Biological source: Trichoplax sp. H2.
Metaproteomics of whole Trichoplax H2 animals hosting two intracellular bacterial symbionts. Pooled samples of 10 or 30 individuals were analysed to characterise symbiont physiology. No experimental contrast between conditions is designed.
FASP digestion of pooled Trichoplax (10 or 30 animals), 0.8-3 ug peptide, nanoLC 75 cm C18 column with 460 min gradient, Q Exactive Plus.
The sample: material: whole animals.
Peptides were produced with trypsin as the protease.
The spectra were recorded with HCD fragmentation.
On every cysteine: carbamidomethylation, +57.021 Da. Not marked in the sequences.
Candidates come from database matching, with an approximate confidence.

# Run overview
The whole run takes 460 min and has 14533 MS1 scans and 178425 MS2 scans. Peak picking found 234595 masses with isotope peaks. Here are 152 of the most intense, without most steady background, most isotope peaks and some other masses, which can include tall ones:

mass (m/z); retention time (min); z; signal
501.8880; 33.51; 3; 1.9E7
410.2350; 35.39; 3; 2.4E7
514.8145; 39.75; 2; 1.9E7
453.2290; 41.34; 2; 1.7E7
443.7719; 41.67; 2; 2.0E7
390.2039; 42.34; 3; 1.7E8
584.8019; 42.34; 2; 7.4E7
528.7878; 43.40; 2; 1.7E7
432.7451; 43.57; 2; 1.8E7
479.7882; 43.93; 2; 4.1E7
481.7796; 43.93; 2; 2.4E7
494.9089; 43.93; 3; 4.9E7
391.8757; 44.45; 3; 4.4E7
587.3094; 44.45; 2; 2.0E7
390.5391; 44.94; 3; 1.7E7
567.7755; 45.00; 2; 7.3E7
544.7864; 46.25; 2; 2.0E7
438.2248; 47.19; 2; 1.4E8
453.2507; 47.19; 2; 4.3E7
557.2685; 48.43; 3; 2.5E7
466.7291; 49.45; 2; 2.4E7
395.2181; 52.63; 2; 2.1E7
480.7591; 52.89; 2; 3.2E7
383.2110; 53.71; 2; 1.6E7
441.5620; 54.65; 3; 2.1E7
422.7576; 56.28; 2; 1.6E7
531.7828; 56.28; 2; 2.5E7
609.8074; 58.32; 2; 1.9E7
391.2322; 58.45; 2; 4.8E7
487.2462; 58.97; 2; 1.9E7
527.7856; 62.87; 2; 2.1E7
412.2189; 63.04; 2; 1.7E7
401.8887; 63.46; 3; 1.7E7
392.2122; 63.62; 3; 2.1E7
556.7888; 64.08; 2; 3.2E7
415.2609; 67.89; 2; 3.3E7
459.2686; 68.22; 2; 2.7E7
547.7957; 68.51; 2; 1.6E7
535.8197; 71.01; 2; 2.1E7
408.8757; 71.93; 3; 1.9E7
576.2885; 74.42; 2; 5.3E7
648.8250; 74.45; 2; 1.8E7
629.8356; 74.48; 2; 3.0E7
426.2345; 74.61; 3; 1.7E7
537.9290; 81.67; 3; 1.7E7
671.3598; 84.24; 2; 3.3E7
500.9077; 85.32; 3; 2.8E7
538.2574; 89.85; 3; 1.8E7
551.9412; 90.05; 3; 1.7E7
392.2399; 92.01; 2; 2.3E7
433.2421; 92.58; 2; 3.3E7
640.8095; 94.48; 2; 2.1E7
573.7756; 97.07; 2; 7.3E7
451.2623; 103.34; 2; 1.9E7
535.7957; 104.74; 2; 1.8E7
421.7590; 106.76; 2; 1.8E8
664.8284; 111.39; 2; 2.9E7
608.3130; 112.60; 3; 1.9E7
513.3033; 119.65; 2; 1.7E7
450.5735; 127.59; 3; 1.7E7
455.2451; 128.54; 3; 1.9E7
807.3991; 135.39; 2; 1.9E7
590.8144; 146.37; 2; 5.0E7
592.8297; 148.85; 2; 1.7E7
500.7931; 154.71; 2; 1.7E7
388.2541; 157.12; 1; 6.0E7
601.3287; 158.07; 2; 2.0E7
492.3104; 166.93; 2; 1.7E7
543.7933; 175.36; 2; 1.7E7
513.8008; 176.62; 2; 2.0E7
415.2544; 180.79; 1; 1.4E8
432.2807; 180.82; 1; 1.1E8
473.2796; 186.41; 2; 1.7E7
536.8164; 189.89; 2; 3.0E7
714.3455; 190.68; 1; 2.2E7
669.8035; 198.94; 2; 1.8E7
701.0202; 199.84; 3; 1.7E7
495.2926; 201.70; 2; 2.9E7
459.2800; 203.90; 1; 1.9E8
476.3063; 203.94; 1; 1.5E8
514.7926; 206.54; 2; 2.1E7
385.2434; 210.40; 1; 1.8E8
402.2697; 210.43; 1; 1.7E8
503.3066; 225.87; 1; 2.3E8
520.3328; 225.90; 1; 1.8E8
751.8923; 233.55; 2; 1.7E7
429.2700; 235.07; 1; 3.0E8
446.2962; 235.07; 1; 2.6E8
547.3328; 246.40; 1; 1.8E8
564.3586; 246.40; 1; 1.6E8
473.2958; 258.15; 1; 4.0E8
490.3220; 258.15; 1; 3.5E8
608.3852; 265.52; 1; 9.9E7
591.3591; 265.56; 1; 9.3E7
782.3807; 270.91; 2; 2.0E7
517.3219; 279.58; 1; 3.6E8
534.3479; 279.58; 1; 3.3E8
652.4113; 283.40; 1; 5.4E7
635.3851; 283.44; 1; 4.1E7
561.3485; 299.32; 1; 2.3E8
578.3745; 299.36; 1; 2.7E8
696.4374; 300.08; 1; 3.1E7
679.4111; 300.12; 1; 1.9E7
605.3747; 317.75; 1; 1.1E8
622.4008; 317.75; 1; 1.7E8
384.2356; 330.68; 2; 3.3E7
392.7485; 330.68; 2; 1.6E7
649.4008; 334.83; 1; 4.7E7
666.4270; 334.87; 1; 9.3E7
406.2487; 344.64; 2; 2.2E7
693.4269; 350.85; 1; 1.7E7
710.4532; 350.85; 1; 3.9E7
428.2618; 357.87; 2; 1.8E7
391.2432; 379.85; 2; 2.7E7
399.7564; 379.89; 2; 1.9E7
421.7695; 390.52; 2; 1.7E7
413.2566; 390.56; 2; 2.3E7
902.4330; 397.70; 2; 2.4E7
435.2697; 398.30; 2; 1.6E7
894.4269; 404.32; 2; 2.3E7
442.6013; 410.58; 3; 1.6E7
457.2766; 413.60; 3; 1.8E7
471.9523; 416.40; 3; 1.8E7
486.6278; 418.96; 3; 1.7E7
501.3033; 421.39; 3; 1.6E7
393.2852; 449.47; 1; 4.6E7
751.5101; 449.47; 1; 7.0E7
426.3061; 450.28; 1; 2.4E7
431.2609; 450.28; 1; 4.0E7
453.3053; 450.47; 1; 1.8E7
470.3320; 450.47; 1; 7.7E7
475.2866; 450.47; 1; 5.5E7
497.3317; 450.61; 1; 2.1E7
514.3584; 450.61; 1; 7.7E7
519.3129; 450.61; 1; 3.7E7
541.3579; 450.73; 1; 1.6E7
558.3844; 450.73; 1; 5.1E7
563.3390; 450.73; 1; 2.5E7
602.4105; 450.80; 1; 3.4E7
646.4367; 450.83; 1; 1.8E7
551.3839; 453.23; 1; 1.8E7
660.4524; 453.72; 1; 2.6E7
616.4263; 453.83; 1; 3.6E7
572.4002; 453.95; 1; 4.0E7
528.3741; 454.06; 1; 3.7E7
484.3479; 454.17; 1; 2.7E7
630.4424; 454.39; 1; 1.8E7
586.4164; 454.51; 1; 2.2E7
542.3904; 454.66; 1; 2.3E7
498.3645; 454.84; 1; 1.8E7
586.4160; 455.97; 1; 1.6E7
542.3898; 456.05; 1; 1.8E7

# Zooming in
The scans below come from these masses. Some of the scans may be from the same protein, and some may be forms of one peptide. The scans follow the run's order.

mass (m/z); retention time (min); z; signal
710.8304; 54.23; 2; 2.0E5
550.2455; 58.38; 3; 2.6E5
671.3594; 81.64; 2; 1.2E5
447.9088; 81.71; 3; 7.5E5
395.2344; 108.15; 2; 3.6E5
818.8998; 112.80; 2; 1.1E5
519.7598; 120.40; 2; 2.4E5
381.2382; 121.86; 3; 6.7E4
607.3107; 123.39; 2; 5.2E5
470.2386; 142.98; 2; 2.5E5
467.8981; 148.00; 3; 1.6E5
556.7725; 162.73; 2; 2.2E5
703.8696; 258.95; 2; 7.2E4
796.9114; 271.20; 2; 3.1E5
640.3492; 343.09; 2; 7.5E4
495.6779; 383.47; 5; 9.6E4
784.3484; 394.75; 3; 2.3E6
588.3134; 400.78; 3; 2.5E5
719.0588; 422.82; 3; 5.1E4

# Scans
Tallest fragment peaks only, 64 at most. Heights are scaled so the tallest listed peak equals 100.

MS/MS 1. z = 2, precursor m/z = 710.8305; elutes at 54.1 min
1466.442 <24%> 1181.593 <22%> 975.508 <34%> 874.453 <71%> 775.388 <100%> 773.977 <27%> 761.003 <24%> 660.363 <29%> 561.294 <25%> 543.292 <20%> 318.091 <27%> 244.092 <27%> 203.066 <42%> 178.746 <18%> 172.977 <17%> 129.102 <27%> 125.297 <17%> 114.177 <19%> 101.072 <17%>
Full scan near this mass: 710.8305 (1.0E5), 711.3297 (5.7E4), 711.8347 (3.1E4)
Top hit: SDDQTVDVQQSAK (firm)
Protein: Annexin (TRIADDRAFT_38333, B3S9E5, Trichoplax adhaerens)
Ion assignments:
mz,ion
561.29,y5
660.36,y6 +V
775.39,y7 +D
874.45,y8 +V
975.51,y9 +T
203.07,b2 +SD
318.09,b3 +D
129.10,y1-H2O
244.09,internal DQ
101.07,imm. Q

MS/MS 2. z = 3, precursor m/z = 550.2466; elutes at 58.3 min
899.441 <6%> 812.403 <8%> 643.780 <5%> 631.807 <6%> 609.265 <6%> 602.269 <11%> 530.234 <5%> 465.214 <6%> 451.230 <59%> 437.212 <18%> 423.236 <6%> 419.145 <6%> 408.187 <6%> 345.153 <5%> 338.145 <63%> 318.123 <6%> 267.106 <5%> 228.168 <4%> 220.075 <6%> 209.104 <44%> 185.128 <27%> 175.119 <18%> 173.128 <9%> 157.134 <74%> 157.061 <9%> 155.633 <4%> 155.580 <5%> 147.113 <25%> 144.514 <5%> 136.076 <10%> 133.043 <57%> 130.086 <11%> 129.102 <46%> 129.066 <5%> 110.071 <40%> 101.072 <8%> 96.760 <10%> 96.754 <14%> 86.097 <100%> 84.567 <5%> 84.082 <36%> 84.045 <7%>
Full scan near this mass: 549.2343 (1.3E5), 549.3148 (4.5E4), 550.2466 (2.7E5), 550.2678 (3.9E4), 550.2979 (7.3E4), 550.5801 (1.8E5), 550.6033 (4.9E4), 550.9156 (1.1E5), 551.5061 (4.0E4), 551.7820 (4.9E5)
Top hit: AICSTGCSPIHGTCK (firm)
Protein: Fibronectin type-III domain-containing protein (TRIADDRAFT_55383, B3RUR4, Trichoplax adhaerens)
Ion assignments:
mz,ion
147.11,y1 +K
408.19,y3 +TC
465.21,y4 +G
602.27,y5 +H
812.40,y7 +PI
899.44,y8 +S
530.23,y9++ +C
609.27,y11++ +TG
185.13,b2 +AI
345.15,b3 +C
129.10,y1-H2O
130.09,y1-NH3
643.78,y12-H2O++
157.13,a2
84.08,imm. K-NH3
86.10,imm. L/I
110.07,imm. H
133.04,imm. C(cam)

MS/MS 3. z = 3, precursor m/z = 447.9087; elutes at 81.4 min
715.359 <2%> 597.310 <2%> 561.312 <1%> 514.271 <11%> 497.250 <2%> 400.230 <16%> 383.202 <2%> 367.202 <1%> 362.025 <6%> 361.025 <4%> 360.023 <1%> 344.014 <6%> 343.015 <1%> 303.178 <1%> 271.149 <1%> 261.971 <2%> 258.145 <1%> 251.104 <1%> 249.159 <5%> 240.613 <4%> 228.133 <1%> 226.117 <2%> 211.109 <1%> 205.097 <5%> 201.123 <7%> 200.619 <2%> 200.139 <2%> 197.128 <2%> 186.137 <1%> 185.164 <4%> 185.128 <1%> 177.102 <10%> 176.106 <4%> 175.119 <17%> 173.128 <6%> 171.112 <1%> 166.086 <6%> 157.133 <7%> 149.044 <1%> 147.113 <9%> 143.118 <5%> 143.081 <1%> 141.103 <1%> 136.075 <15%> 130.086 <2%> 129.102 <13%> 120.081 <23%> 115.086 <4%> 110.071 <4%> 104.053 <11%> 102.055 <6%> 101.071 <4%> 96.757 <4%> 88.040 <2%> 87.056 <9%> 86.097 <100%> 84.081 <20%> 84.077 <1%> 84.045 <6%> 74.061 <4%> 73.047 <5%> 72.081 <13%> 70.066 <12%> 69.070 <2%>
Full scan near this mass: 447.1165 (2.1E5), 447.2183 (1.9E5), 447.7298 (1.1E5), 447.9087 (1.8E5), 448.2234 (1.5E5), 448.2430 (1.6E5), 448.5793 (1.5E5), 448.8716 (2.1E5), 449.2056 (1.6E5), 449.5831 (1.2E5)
Top hit: KSDELAAINPQR (firm)
Protein: glutathione transferase (TRIADDRAFT_37840, B3RZD9, Trichoplax adhaerens)
Ion assignments:
mz,ion
175.12,y1 +R
303.18,y2 +Q
400.23,y3 +P
200.62,y3++
514.27,y4 +N
166.09,b3++ +KSD
715.36,b7
383.20,y3-NH3
497.25,y4-NH3
115.09,internal AA-CO
143.08,internal AA
157.13,internal LA-CO
185.13,internal LA
200.14,internal IN-CO
226.12,internal PQ
228.13,internal IN
70.07,imm. P
84.05,imm. E-H2O
84.08,imm. K-NH3
86.10,imm. L/I
87.06,imm. N
88.04,imm. D
101.07,imm. Q
102.06,imm. E

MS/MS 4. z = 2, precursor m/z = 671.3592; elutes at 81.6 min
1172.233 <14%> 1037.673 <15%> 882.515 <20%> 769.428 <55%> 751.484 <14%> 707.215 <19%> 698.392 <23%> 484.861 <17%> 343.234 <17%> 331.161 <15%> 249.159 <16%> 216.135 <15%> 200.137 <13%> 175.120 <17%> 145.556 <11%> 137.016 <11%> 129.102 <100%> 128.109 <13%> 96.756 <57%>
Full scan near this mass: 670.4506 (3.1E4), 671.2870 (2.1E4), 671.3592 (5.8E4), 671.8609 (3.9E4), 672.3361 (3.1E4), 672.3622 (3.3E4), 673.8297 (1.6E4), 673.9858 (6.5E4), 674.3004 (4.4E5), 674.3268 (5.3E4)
Top hit: KSDELAAINPQR (firm)
Protein: glutathione transferase (TRIADDRAFT_37840, B3RZD9, Trichoplax adhaerens)
Ion assignments:
mz,ion
175.12,y1 +R
698.39,y6
769.43,y7 +A
882.52,y8 +L
216.14,b2 +KS
331.16,b3 +D

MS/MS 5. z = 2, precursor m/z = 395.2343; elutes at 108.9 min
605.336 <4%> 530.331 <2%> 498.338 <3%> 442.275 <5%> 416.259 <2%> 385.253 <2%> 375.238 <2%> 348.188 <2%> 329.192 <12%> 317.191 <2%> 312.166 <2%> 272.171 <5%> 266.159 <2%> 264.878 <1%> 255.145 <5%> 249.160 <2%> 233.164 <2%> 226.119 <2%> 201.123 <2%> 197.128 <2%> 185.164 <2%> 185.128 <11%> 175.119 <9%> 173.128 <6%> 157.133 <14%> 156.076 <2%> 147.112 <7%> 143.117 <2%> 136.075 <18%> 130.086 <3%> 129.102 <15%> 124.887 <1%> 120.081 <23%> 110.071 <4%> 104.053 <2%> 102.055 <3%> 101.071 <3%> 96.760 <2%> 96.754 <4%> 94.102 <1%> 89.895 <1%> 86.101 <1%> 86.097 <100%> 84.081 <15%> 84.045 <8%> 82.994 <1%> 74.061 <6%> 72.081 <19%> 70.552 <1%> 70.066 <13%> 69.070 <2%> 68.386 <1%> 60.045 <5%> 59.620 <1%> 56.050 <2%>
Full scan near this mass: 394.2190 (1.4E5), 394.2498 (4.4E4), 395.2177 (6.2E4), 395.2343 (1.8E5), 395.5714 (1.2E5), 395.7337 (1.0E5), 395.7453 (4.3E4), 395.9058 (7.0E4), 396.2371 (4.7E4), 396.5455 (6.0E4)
Top hit: LAYLGPR (firm)
Protein: glutathione transferase (TRIADDRAFT_37840, B3RZD9, Trichoplax adhaerens)
Ion assignments:
mz,ion
175.12,y1 +R
272.17,y2 +P
329.19,y3 +G
442.28,y4 +L
605.34,y5 +Y
185.13,b2 +LA
348.19,b3 +Y
255.15,y2-NH3
312.17,y3-NH3
157.13,a2
70.07,imm. P
86.10,imm. L/I
136.08,imm. Y

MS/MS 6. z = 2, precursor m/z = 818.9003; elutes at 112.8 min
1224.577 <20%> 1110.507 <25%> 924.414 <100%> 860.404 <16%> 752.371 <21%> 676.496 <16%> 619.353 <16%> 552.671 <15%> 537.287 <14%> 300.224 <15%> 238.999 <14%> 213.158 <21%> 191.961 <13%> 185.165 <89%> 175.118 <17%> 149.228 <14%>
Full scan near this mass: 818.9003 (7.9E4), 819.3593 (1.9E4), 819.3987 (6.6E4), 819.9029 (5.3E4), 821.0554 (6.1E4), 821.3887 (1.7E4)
Top hit: VIAENSVGDSQSQFR (firm)
Protein: Fibronectin type-III domain-containing protein (TRIADDRAFT_55383, B3RUR4, Trichoplax adhaerens)
Ion assignments:
mz,ion
175.12,y1 +R
537.29,y4 +SQF
752.37,y6 +SQ
924.41,y8 +GD
1110.51,y10 +SV
1224.58,y11 +N
213.16,b2 +VI
185.17,a2

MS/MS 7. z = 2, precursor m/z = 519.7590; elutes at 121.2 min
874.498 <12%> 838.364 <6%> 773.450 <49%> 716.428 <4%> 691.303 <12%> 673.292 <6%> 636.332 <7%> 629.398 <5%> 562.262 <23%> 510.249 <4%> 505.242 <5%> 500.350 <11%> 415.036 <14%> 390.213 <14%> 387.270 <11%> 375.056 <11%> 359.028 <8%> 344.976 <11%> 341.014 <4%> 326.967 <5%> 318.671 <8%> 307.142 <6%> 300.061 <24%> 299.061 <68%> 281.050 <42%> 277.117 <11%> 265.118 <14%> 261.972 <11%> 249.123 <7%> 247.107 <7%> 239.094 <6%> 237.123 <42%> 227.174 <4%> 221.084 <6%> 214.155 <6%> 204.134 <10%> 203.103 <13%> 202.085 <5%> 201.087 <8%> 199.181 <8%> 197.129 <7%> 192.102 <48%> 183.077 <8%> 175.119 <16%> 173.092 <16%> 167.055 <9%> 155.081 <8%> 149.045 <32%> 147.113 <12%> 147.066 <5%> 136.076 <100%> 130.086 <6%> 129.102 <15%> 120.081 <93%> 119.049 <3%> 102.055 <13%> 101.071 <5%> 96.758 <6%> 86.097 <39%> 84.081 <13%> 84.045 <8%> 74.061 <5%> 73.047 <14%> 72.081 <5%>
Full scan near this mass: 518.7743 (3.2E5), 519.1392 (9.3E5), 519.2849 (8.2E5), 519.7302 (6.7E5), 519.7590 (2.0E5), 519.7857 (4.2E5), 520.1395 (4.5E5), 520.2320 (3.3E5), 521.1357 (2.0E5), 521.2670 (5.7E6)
Top hit: KHPNGDAGSR (tentative)
Protein: Neuroblastoma-amplified sequence N-terminal domain-containing protein (TRIADDRAFT_54605, B3RSI1, Trichoplax adhaerens), if the peptide is right
Ion assignments:
mz,ion
175.12,y1 +R
390.21,y4 +AGS
505.24,y5 +D
562.26,y6 +G
84.08,imm. K-NH3
Probable co-eluting peptide: YTGSEILVR (2+, m/z 519.28): b2 265.12, y3 387.27, y5 629.40, y6 716.43, y7 773.45, y8 874.50

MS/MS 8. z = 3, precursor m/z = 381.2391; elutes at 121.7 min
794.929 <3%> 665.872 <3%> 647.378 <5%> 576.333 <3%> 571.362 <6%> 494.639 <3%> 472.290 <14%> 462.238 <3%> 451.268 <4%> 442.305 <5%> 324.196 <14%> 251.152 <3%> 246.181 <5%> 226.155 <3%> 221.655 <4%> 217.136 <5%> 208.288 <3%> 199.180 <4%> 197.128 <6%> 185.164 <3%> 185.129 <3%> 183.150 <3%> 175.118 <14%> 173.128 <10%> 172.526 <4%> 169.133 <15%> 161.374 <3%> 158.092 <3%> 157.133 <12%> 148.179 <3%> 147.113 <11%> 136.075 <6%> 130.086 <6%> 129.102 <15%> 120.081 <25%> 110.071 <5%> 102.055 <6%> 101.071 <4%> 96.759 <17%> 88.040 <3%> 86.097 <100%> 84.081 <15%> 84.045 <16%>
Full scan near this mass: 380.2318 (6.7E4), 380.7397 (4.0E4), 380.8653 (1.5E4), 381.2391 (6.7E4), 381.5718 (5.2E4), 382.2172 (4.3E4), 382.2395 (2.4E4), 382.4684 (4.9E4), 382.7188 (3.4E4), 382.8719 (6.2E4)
Top hit: KPFVVEPVVK (firm)
Protein: Rho-GAP domain-containing protein (TRIADDRAFT_60097, B3S7A6, Trichoplax adhaerens)
Ion assignments:
mz,ion
147.11,y1 +K
246.18,y2 +V
173.13,y3++ +V
442.31,y4 +P
221.66,y4++
226.16,b2 +KP
472.29,b4 +FV
571.36,b5 +V
129.10,y1-H2O
130.09,y1-NH3
84.05,imm. E-H2O
84.08,imm. K-NH3
102.06,imm. E
120.08,imm. F

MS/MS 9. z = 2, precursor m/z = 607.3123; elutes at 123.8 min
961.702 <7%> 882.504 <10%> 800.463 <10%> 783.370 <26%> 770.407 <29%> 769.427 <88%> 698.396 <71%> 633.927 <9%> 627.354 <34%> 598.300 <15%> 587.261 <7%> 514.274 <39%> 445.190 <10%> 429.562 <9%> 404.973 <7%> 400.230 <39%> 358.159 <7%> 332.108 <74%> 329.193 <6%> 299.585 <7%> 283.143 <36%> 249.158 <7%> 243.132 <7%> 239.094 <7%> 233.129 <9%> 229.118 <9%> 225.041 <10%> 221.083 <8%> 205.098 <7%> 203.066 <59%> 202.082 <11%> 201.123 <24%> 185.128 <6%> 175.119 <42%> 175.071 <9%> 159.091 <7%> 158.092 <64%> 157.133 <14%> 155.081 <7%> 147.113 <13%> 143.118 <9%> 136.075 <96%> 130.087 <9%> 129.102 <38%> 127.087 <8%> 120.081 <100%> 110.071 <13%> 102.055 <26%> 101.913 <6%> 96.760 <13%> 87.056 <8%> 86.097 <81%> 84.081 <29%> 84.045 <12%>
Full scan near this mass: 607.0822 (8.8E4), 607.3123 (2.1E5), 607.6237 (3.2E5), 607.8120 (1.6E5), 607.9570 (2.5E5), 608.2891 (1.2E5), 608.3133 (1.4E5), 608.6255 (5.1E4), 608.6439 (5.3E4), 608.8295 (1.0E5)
Against scan 4, this peptide measures about 128.09 Da lighter. The peaks in common include that scan's y1, y6, y7 and y8. Shifted by that mass: that scan's b3 to 203.07 (b2 here).
Top hit: SDELAAINPQR (firm)
Protein: glutathione transferase (TRIADDRAFT_37840, B3RZD9, Trichoplax adhaerens)
Ion assignments:
mz,ion
175.12,y1 +R
400.23,y3 +PQ
514.27,y4 +N
627.35,y5 +I
698.40,y6 +A
769.43,y7 +A
882.50,y8 +L
203.07,b2 +SD
332.11,b3 +E
445.19,b4 +L
587.26,b6 +AA
158.09,y1-NH3
175.07,a2
598.30,precursor-H2O++
157.13,internal LA-CO
185.13,internal LA
243.13,internal EL
358.16,internal DEL
84.05,imm. E-H2O
86.10,imm. L/I
87.06,imm. N
102.06,imm. E

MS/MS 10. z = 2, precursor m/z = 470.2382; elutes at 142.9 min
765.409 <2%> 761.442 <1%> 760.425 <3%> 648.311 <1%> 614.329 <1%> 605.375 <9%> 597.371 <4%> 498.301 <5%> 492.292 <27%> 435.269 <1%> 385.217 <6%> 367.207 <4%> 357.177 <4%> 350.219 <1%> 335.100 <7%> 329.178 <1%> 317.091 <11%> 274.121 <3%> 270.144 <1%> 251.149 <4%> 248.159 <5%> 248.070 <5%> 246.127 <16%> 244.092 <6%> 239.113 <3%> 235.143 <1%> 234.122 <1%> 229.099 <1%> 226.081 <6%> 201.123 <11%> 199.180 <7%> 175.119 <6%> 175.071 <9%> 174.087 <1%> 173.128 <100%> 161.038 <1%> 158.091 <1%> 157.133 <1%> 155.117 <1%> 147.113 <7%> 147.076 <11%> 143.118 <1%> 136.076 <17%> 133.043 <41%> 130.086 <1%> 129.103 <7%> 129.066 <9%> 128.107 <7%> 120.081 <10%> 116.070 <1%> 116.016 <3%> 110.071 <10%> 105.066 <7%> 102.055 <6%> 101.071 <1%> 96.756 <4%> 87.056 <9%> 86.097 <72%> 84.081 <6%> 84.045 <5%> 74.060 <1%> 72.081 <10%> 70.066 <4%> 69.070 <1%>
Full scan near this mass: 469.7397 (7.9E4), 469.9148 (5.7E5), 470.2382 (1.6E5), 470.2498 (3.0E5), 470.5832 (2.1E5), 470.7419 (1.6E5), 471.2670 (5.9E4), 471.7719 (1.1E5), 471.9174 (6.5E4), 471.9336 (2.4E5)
Top hit: SSCIGLFR (firm)
Protein: glutathione transferase (TRIADDRAFT_37840, B3RZD9, Trichoplax adhaerens)
Ion assignments:
mz,ion
175.12,y1 +R
435.27,y3 +LF
492.29,y4 +G
605.38,y5 +I
765.41,y6 +C
175.07,b2 +SS
335.10,b3 +C
158.09,y1-NH3
317.09,b3-H2O
147.08,a2
86.10,imm. L/I
120.08,imm. F
133.04,imm. C(cam)

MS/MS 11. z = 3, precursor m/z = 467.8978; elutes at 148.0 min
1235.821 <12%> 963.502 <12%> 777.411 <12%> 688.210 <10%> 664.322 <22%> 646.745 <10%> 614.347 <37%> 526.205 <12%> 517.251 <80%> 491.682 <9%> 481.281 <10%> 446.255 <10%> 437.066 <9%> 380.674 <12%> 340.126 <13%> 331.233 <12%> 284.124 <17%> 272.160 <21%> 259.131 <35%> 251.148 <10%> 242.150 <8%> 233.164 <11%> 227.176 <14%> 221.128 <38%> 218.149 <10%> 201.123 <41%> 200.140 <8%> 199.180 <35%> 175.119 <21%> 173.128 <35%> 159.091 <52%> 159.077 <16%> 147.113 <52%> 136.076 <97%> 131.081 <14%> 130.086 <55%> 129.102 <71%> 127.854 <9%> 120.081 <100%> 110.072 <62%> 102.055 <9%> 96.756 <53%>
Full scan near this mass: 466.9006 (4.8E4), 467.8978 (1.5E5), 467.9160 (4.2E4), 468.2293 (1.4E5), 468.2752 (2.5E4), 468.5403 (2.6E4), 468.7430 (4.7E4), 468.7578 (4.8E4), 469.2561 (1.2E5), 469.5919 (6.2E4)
Top hit: VSDHWYPADLAK (firm)
Protein: glutathione transferase (TRIADDRAFT_37840, B3RZD9, Trichoplax adhaerens)
Ion assignments:
mz,ion
147.11,y1 +K
218.15,y2 +A
331.23,y3 +L
446.26,y4 +D
614.35,y6 +PA
777.41,y7 +Y
129.10,y1-H2O
130.09,y1-NH3
200.14,y2-H2O
201.12,y2-NH3
284.12,b3-H2O
340.13,internal SDH
526.21,internal SDHW
110.07,imm. H
136.08,imm. Y
159.09,imm. W

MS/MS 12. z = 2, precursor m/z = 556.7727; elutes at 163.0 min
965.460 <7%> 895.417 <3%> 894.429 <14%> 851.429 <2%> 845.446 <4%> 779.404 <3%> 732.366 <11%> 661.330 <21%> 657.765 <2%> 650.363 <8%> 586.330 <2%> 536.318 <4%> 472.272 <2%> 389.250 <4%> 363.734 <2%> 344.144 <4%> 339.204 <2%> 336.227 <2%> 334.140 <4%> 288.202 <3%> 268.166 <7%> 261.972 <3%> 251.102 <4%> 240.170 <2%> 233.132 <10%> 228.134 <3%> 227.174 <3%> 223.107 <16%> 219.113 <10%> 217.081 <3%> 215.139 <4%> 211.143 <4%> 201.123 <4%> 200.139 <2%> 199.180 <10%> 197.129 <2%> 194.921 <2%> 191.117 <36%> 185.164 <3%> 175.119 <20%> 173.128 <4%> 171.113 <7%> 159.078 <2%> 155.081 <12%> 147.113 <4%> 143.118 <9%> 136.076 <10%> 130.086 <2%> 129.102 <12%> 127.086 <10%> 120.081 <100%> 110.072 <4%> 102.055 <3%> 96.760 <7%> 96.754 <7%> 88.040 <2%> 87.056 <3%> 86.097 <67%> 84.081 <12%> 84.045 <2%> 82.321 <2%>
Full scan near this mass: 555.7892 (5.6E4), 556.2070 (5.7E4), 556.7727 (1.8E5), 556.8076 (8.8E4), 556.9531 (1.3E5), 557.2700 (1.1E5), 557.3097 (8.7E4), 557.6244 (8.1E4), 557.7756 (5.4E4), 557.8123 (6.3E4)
Top hit: FADENFTLR (firm)
Protein: Peptidyl-prolyl cis-trans isomerase E (TRIADDRAFT_63331, B3S234, Trichoplax adhaerens)
Ion assignments:
mz,ion
175.12,y1 +R
288.20,y2 +L
389.25,y3 +T
536.32,y4 +F
650.36,y5 +N
779.40,y6 +E
894.43,y7 +D
965.46,y8 +A
219.11,b2 +FA
334.14,b3 +D
191.12,a2
197.13,internal TL-H2O
215.14,internal TL
84.05,imm. E-H2O
86.10,imm. L/I
87.06,imm. N
88.04,imm. D
102.06,imm. E
120.08,imm. F

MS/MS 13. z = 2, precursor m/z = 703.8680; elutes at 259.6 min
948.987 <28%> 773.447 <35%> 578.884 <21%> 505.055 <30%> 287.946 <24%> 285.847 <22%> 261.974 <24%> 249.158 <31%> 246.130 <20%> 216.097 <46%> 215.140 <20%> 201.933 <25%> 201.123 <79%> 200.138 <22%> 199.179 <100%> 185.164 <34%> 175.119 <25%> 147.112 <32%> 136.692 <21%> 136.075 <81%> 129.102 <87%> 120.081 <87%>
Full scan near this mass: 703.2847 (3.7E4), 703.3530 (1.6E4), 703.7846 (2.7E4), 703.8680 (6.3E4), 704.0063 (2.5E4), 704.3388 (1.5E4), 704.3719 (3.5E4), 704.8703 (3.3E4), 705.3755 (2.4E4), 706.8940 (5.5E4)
Top hit: none found

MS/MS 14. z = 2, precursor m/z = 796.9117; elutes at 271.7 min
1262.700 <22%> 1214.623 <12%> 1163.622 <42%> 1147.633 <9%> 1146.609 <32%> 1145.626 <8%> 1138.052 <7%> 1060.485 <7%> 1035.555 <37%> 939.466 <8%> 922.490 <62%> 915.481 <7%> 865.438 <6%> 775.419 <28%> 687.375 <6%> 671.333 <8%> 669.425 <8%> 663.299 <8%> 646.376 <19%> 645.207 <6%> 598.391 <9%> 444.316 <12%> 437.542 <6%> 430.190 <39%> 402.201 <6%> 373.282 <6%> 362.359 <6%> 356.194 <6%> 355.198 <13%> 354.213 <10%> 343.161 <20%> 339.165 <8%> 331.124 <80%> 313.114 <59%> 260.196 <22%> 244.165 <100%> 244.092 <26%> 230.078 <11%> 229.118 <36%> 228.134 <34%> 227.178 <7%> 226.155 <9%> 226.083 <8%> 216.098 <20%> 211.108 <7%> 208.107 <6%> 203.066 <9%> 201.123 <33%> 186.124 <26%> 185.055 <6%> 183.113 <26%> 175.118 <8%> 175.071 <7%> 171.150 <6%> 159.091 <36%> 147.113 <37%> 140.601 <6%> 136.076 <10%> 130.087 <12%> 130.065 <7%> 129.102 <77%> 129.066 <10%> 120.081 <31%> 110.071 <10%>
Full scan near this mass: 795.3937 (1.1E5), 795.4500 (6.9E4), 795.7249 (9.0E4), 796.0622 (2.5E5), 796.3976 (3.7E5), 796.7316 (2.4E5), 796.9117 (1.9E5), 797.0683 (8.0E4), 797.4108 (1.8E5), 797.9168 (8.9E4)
Top hit: DSQVQLFESDAILK (firm)
Protein: glutathione transferase (TRIADDRAFT_37840, B3RZD9, Trichoplax adhaerens)
Ion assignments:
mz,ion
147.11,y1 +K
260.20,y2 +L
373.28,y3 +I
444.32,y4 +A
646.38,y6 +SD
775.42,y7 +E
922.49,y8 +F
1035.56,y9 +L
1163.62,y10 +Q
1262.70,y11 +V
203.07,b2 +DS
331.12,b3 +Q
430.19,b4 +V
671.33,b6 +QL
129.10,y1-H2O
130.09,y1-NH3
1145.63,y10-H2O
1146.61,y10-NH3
687.38,y12-NH3++
185.06,b2-H2O
313.11,b3-H2O
175.07,a2
216.10,internal SQ
228.13,internal QV
356.19,internal QVQ
120.08,imm. F

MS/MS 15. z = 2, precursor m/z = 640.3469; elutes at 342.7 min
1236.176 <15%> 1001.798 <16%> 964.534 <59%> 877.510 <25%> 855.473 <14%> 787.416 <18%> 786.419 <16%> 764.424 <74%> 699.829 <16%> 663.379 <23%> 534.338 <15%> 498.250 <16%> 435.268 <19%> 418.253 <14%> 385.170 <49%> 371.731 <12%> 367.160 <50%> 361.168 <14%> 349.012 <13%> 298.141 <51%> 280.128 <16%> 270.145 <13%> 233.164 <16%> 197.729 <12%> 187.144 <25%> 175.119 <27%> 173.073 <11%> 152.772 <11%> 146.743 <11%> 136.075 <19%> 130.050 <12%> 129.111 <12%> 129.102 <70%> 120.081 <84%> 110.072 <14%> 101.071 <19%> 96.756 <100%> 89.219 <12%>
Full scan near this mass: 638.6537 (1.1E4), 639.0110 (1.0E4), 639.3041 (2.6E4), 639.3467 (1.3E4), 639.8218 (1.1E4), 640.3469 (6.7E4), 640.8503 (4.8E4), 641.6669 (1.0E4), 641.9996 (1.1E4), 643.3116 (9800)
Top hit: [+42.0106]-ATTSLTEVFLR (firm)
Protein: t-SNARE coiled-coil homology domain-containing protein (TRIADDRAFT_52504, B3RIS0, Trichoplax adhaerens)
Ion assignments:
mz,ion
175.12,y1 +R
435.27,y3 +FL
534.34,y4 +V
663.38,y5 +E
764.42,y6 +T
877.51,y7 +L
964.53,y8 +S
298.14,b3-H2O
385.17,b4-H2O
498.25,b5-H2O
120.08,imm. F

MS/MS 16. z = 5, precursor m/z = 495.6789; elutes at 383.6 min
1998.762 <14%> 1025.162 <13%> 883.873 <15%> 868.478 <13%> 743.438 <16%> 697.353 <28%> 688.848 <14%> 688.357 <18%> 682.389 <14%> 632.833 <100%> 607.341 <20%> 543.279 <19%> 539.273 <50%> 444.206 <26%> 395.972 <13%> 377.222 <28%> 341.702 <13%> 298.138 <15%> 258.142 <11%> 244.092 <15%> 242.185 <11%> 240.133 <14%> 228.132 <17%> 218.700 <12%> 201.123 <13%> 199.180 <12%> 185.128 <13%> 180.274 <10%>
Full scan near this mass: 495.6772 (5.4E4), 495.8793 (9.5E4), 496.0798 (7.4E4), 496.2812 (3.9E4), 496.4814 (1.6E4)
Top hit: VQDTVLALLKEPAEVDAHELRK (good)
Protein: Annexin (TRIADDRAFT_38333, B3S9E5, Trichoplax adhaerens)
Ion assignments:
mz,ion
682.39,y5
341.70,y5++
377.22,y6++ +A
868.48,y7 +D
632.83,y11++
697.35,y12++ +E
228.13,b2 +VQ
444.21,b4 +DT
543.28,b5 +V
688.36,y12-H2O++
688.85,y12-NH3++
185.13,internal LA
201.12,internal TV
240.13,internal KE-H2O
242.19,internal LK
244.09,internal QD
258.14,internal KE
298.14,internal EPA

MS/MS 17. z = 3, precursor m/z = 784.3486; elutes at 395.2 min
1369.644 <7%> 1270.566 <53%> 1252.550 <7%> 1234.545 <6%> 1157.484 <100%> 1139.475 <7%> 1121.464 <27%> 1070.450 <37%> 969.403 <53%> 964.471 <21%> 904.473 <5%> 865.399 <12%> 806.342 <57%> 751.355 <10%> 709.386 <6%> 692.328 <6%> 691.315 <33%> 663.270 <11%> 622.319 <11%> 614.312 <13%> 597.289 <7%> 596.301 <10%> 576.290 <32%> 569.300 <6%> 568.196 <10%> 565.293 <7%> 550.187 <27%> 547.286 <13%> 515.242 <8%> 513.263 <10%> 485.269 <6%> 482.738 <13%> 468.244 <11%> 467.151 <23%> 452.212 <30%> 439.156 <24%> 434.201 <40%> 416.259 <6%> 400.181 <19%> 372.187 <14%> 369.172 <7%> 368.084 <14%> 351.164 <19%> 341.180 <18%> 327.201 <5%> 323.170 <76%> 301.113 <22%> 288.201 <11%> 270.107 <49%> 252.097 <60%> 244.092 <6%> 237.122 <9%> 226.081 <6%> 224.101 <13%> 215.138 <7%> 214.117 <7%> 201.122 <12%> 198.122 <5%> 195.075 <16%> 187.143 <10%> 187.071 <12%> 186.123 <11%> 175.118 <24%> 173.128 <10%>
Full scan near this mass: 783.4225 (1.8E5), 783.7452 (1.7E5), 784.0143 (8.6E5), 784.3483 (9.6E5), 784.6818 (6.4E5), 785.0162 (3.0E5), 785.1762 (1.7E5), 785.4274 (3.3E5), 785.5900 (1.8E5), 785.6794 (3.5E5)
Top hit: none found

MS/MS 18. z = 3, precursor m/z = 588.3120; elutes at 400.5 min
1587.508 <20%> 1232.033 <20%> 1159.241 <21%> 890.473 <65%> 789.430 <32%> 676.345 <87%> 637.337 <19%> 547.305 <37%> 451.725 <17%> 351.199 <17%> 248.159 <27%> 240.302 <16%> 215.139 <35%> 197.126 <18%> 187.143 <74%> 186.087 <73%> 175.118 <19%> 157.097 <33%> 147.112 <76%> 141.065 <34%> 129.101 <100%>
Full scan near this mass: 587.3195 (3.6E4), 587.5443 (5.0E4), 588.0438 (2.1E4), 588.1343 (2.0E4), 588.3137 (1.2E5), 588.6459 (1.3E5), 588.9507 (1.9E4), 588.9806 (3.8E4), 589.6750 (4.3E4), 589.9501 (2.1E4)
Top hit: ANFDQLALTLEDAITK (good)
Protein: Transmembrane protein 143 (TRIADDRAFT_55781, B3RVU7, Trichoplax adhaerens)
Ion assignments:
mz,ion
147.11,y1 +K
248.16,y2 +T
547.31,y5 +DAI
676.35,y6 +E
789.43,y7 +L
890.47,y8 +T
186.09,b2 +AN
129.10,y1-H2O
187.14,internal LT-CO
197.13,internal LT-H2O
215.14,internal LT

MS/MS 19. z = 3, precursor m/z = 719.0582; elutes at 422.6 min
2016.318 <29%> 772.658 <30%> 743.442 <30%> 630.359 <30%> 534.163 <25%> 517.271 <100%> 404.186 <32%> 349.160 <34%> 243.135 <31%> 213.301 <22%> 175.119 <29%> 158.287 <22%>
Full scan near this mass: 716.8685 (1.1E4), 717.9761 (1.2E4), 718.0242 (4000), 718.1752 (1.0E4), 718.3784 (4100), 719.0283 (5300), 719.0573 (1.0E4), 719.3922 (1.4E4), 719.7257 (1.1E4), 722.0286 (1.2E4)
Top hit: AVTTVNGVAEDILELLLNDR (good)
Protein: Rho-GAP domain-containing protein (TRIADDRAFT_60097, B3S7A6, Trichoplax adhaerens)
Ion assignments:
mz,ion
175.12,y1 +R
404.19,y3 +ND
517.27,y4 +L
630.36,y5 +L
743.44,y6 +L
243.14,internal LE

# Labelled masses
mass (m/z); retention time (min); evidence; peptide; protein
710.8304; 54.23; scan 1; SDDQTVDVQQSAK; Annexin (B3S9E5)
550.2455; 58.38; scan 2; AICSTGCSPIHGTCK; Fibronectin type-III domain-containing protein (B3RUR4)
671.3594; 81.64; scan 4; KSDELAAINPQR; glutathione transferase (B3RZD9)
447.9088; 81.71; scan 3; KSDELAAINPQR; glutathione transferase (B3RZD9)
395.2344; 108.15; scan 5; LAYLGPR; glutathione transferase (B3RZD9)
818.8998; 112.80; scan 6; VIAENSVGDSQSQFR; Fibronectin type-III domain-containing protein (B3RUR4)
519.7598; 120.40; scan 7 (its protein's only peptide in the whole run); KHPNGDAGSR (uncertain); Neuroblastoma-amplified sequence N-terminal domain-containing protein (B3RSI1), if the peptide is right (rests on one peptide)
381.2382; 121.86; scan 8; KPFVVEPVVK; Rho-GAP domain-containing protein (B3S7A6)
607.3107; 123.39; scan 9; SDELAAINPQR; glutathione transferase (B3RZD9)
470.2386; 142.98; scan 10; SSCIGLFR; glutathione transferase (B3RZD9)
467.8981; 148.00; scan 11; VSDHWYPADLAK; glutathione transferase (B3RZD9)
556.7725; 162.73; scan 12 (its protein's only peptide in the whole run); FADENFTLR; Peptidyl-prolyl cis-trans isomerase E (B3S234) (rests on one peptide)
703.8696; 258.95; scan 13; unlabelled; -
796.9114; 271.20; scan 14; DSQVQLFESDAILK; glutathione transferase (B3RZD9)
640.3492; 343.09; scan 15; [+42.0106]-ATTSLTEVFLR; t-SNARE coiled-coil homology domain-containing protein (B3RIS0)
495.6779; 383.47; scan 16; VQDTVLALLKEPAEVDAHELRK; Annexin (B3S9E5)
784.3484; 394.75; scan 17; unlabelled; -
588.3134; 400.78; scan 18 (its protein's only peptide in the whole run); ANFDQLALTLEDAITK; Transmembrane protein 143 (B3RVU7) (rests on one peptide)
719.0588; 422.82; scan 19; AVTTVNGVAEDILELLLNDR; Rho-GAP domain-containing protein (B3S7A6)

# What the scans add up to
- Scans 1 and 16: 2 peptides of Annexin (TRIADDRAFT_38333, B3S9E5, Trichoplax adhaerens). These scans cover residues 50-71 and 135-147 of its 292 residues.
- Scans 2 and 6: 2 peptides of Fibronectin type-III domain-containing protein (TRIADDRAFT_55383, B3RUR4, Trichoplax adhaerens). These scans cover residues 153-167 and 456-470 of its 574 residues.
- Scans 3, 4, 5, 9, 10, 11 and 14: 6 peptides of glutathione transferase (TRIADDRAFT_37840, B3RZD9, Trichoplax adhaerens). These scans cover residues 44-55, 62-75, 83-94 and 111-125 of its 229 residues.
- Scans 8 and 19: 2 peptides of Rho-GAP domain-containing protein (TRIADDRAFT_60097, B3S7A6, Trichoplax adhaerens). These scans cover residues 260-269 and 955-974 of its 1124 residues.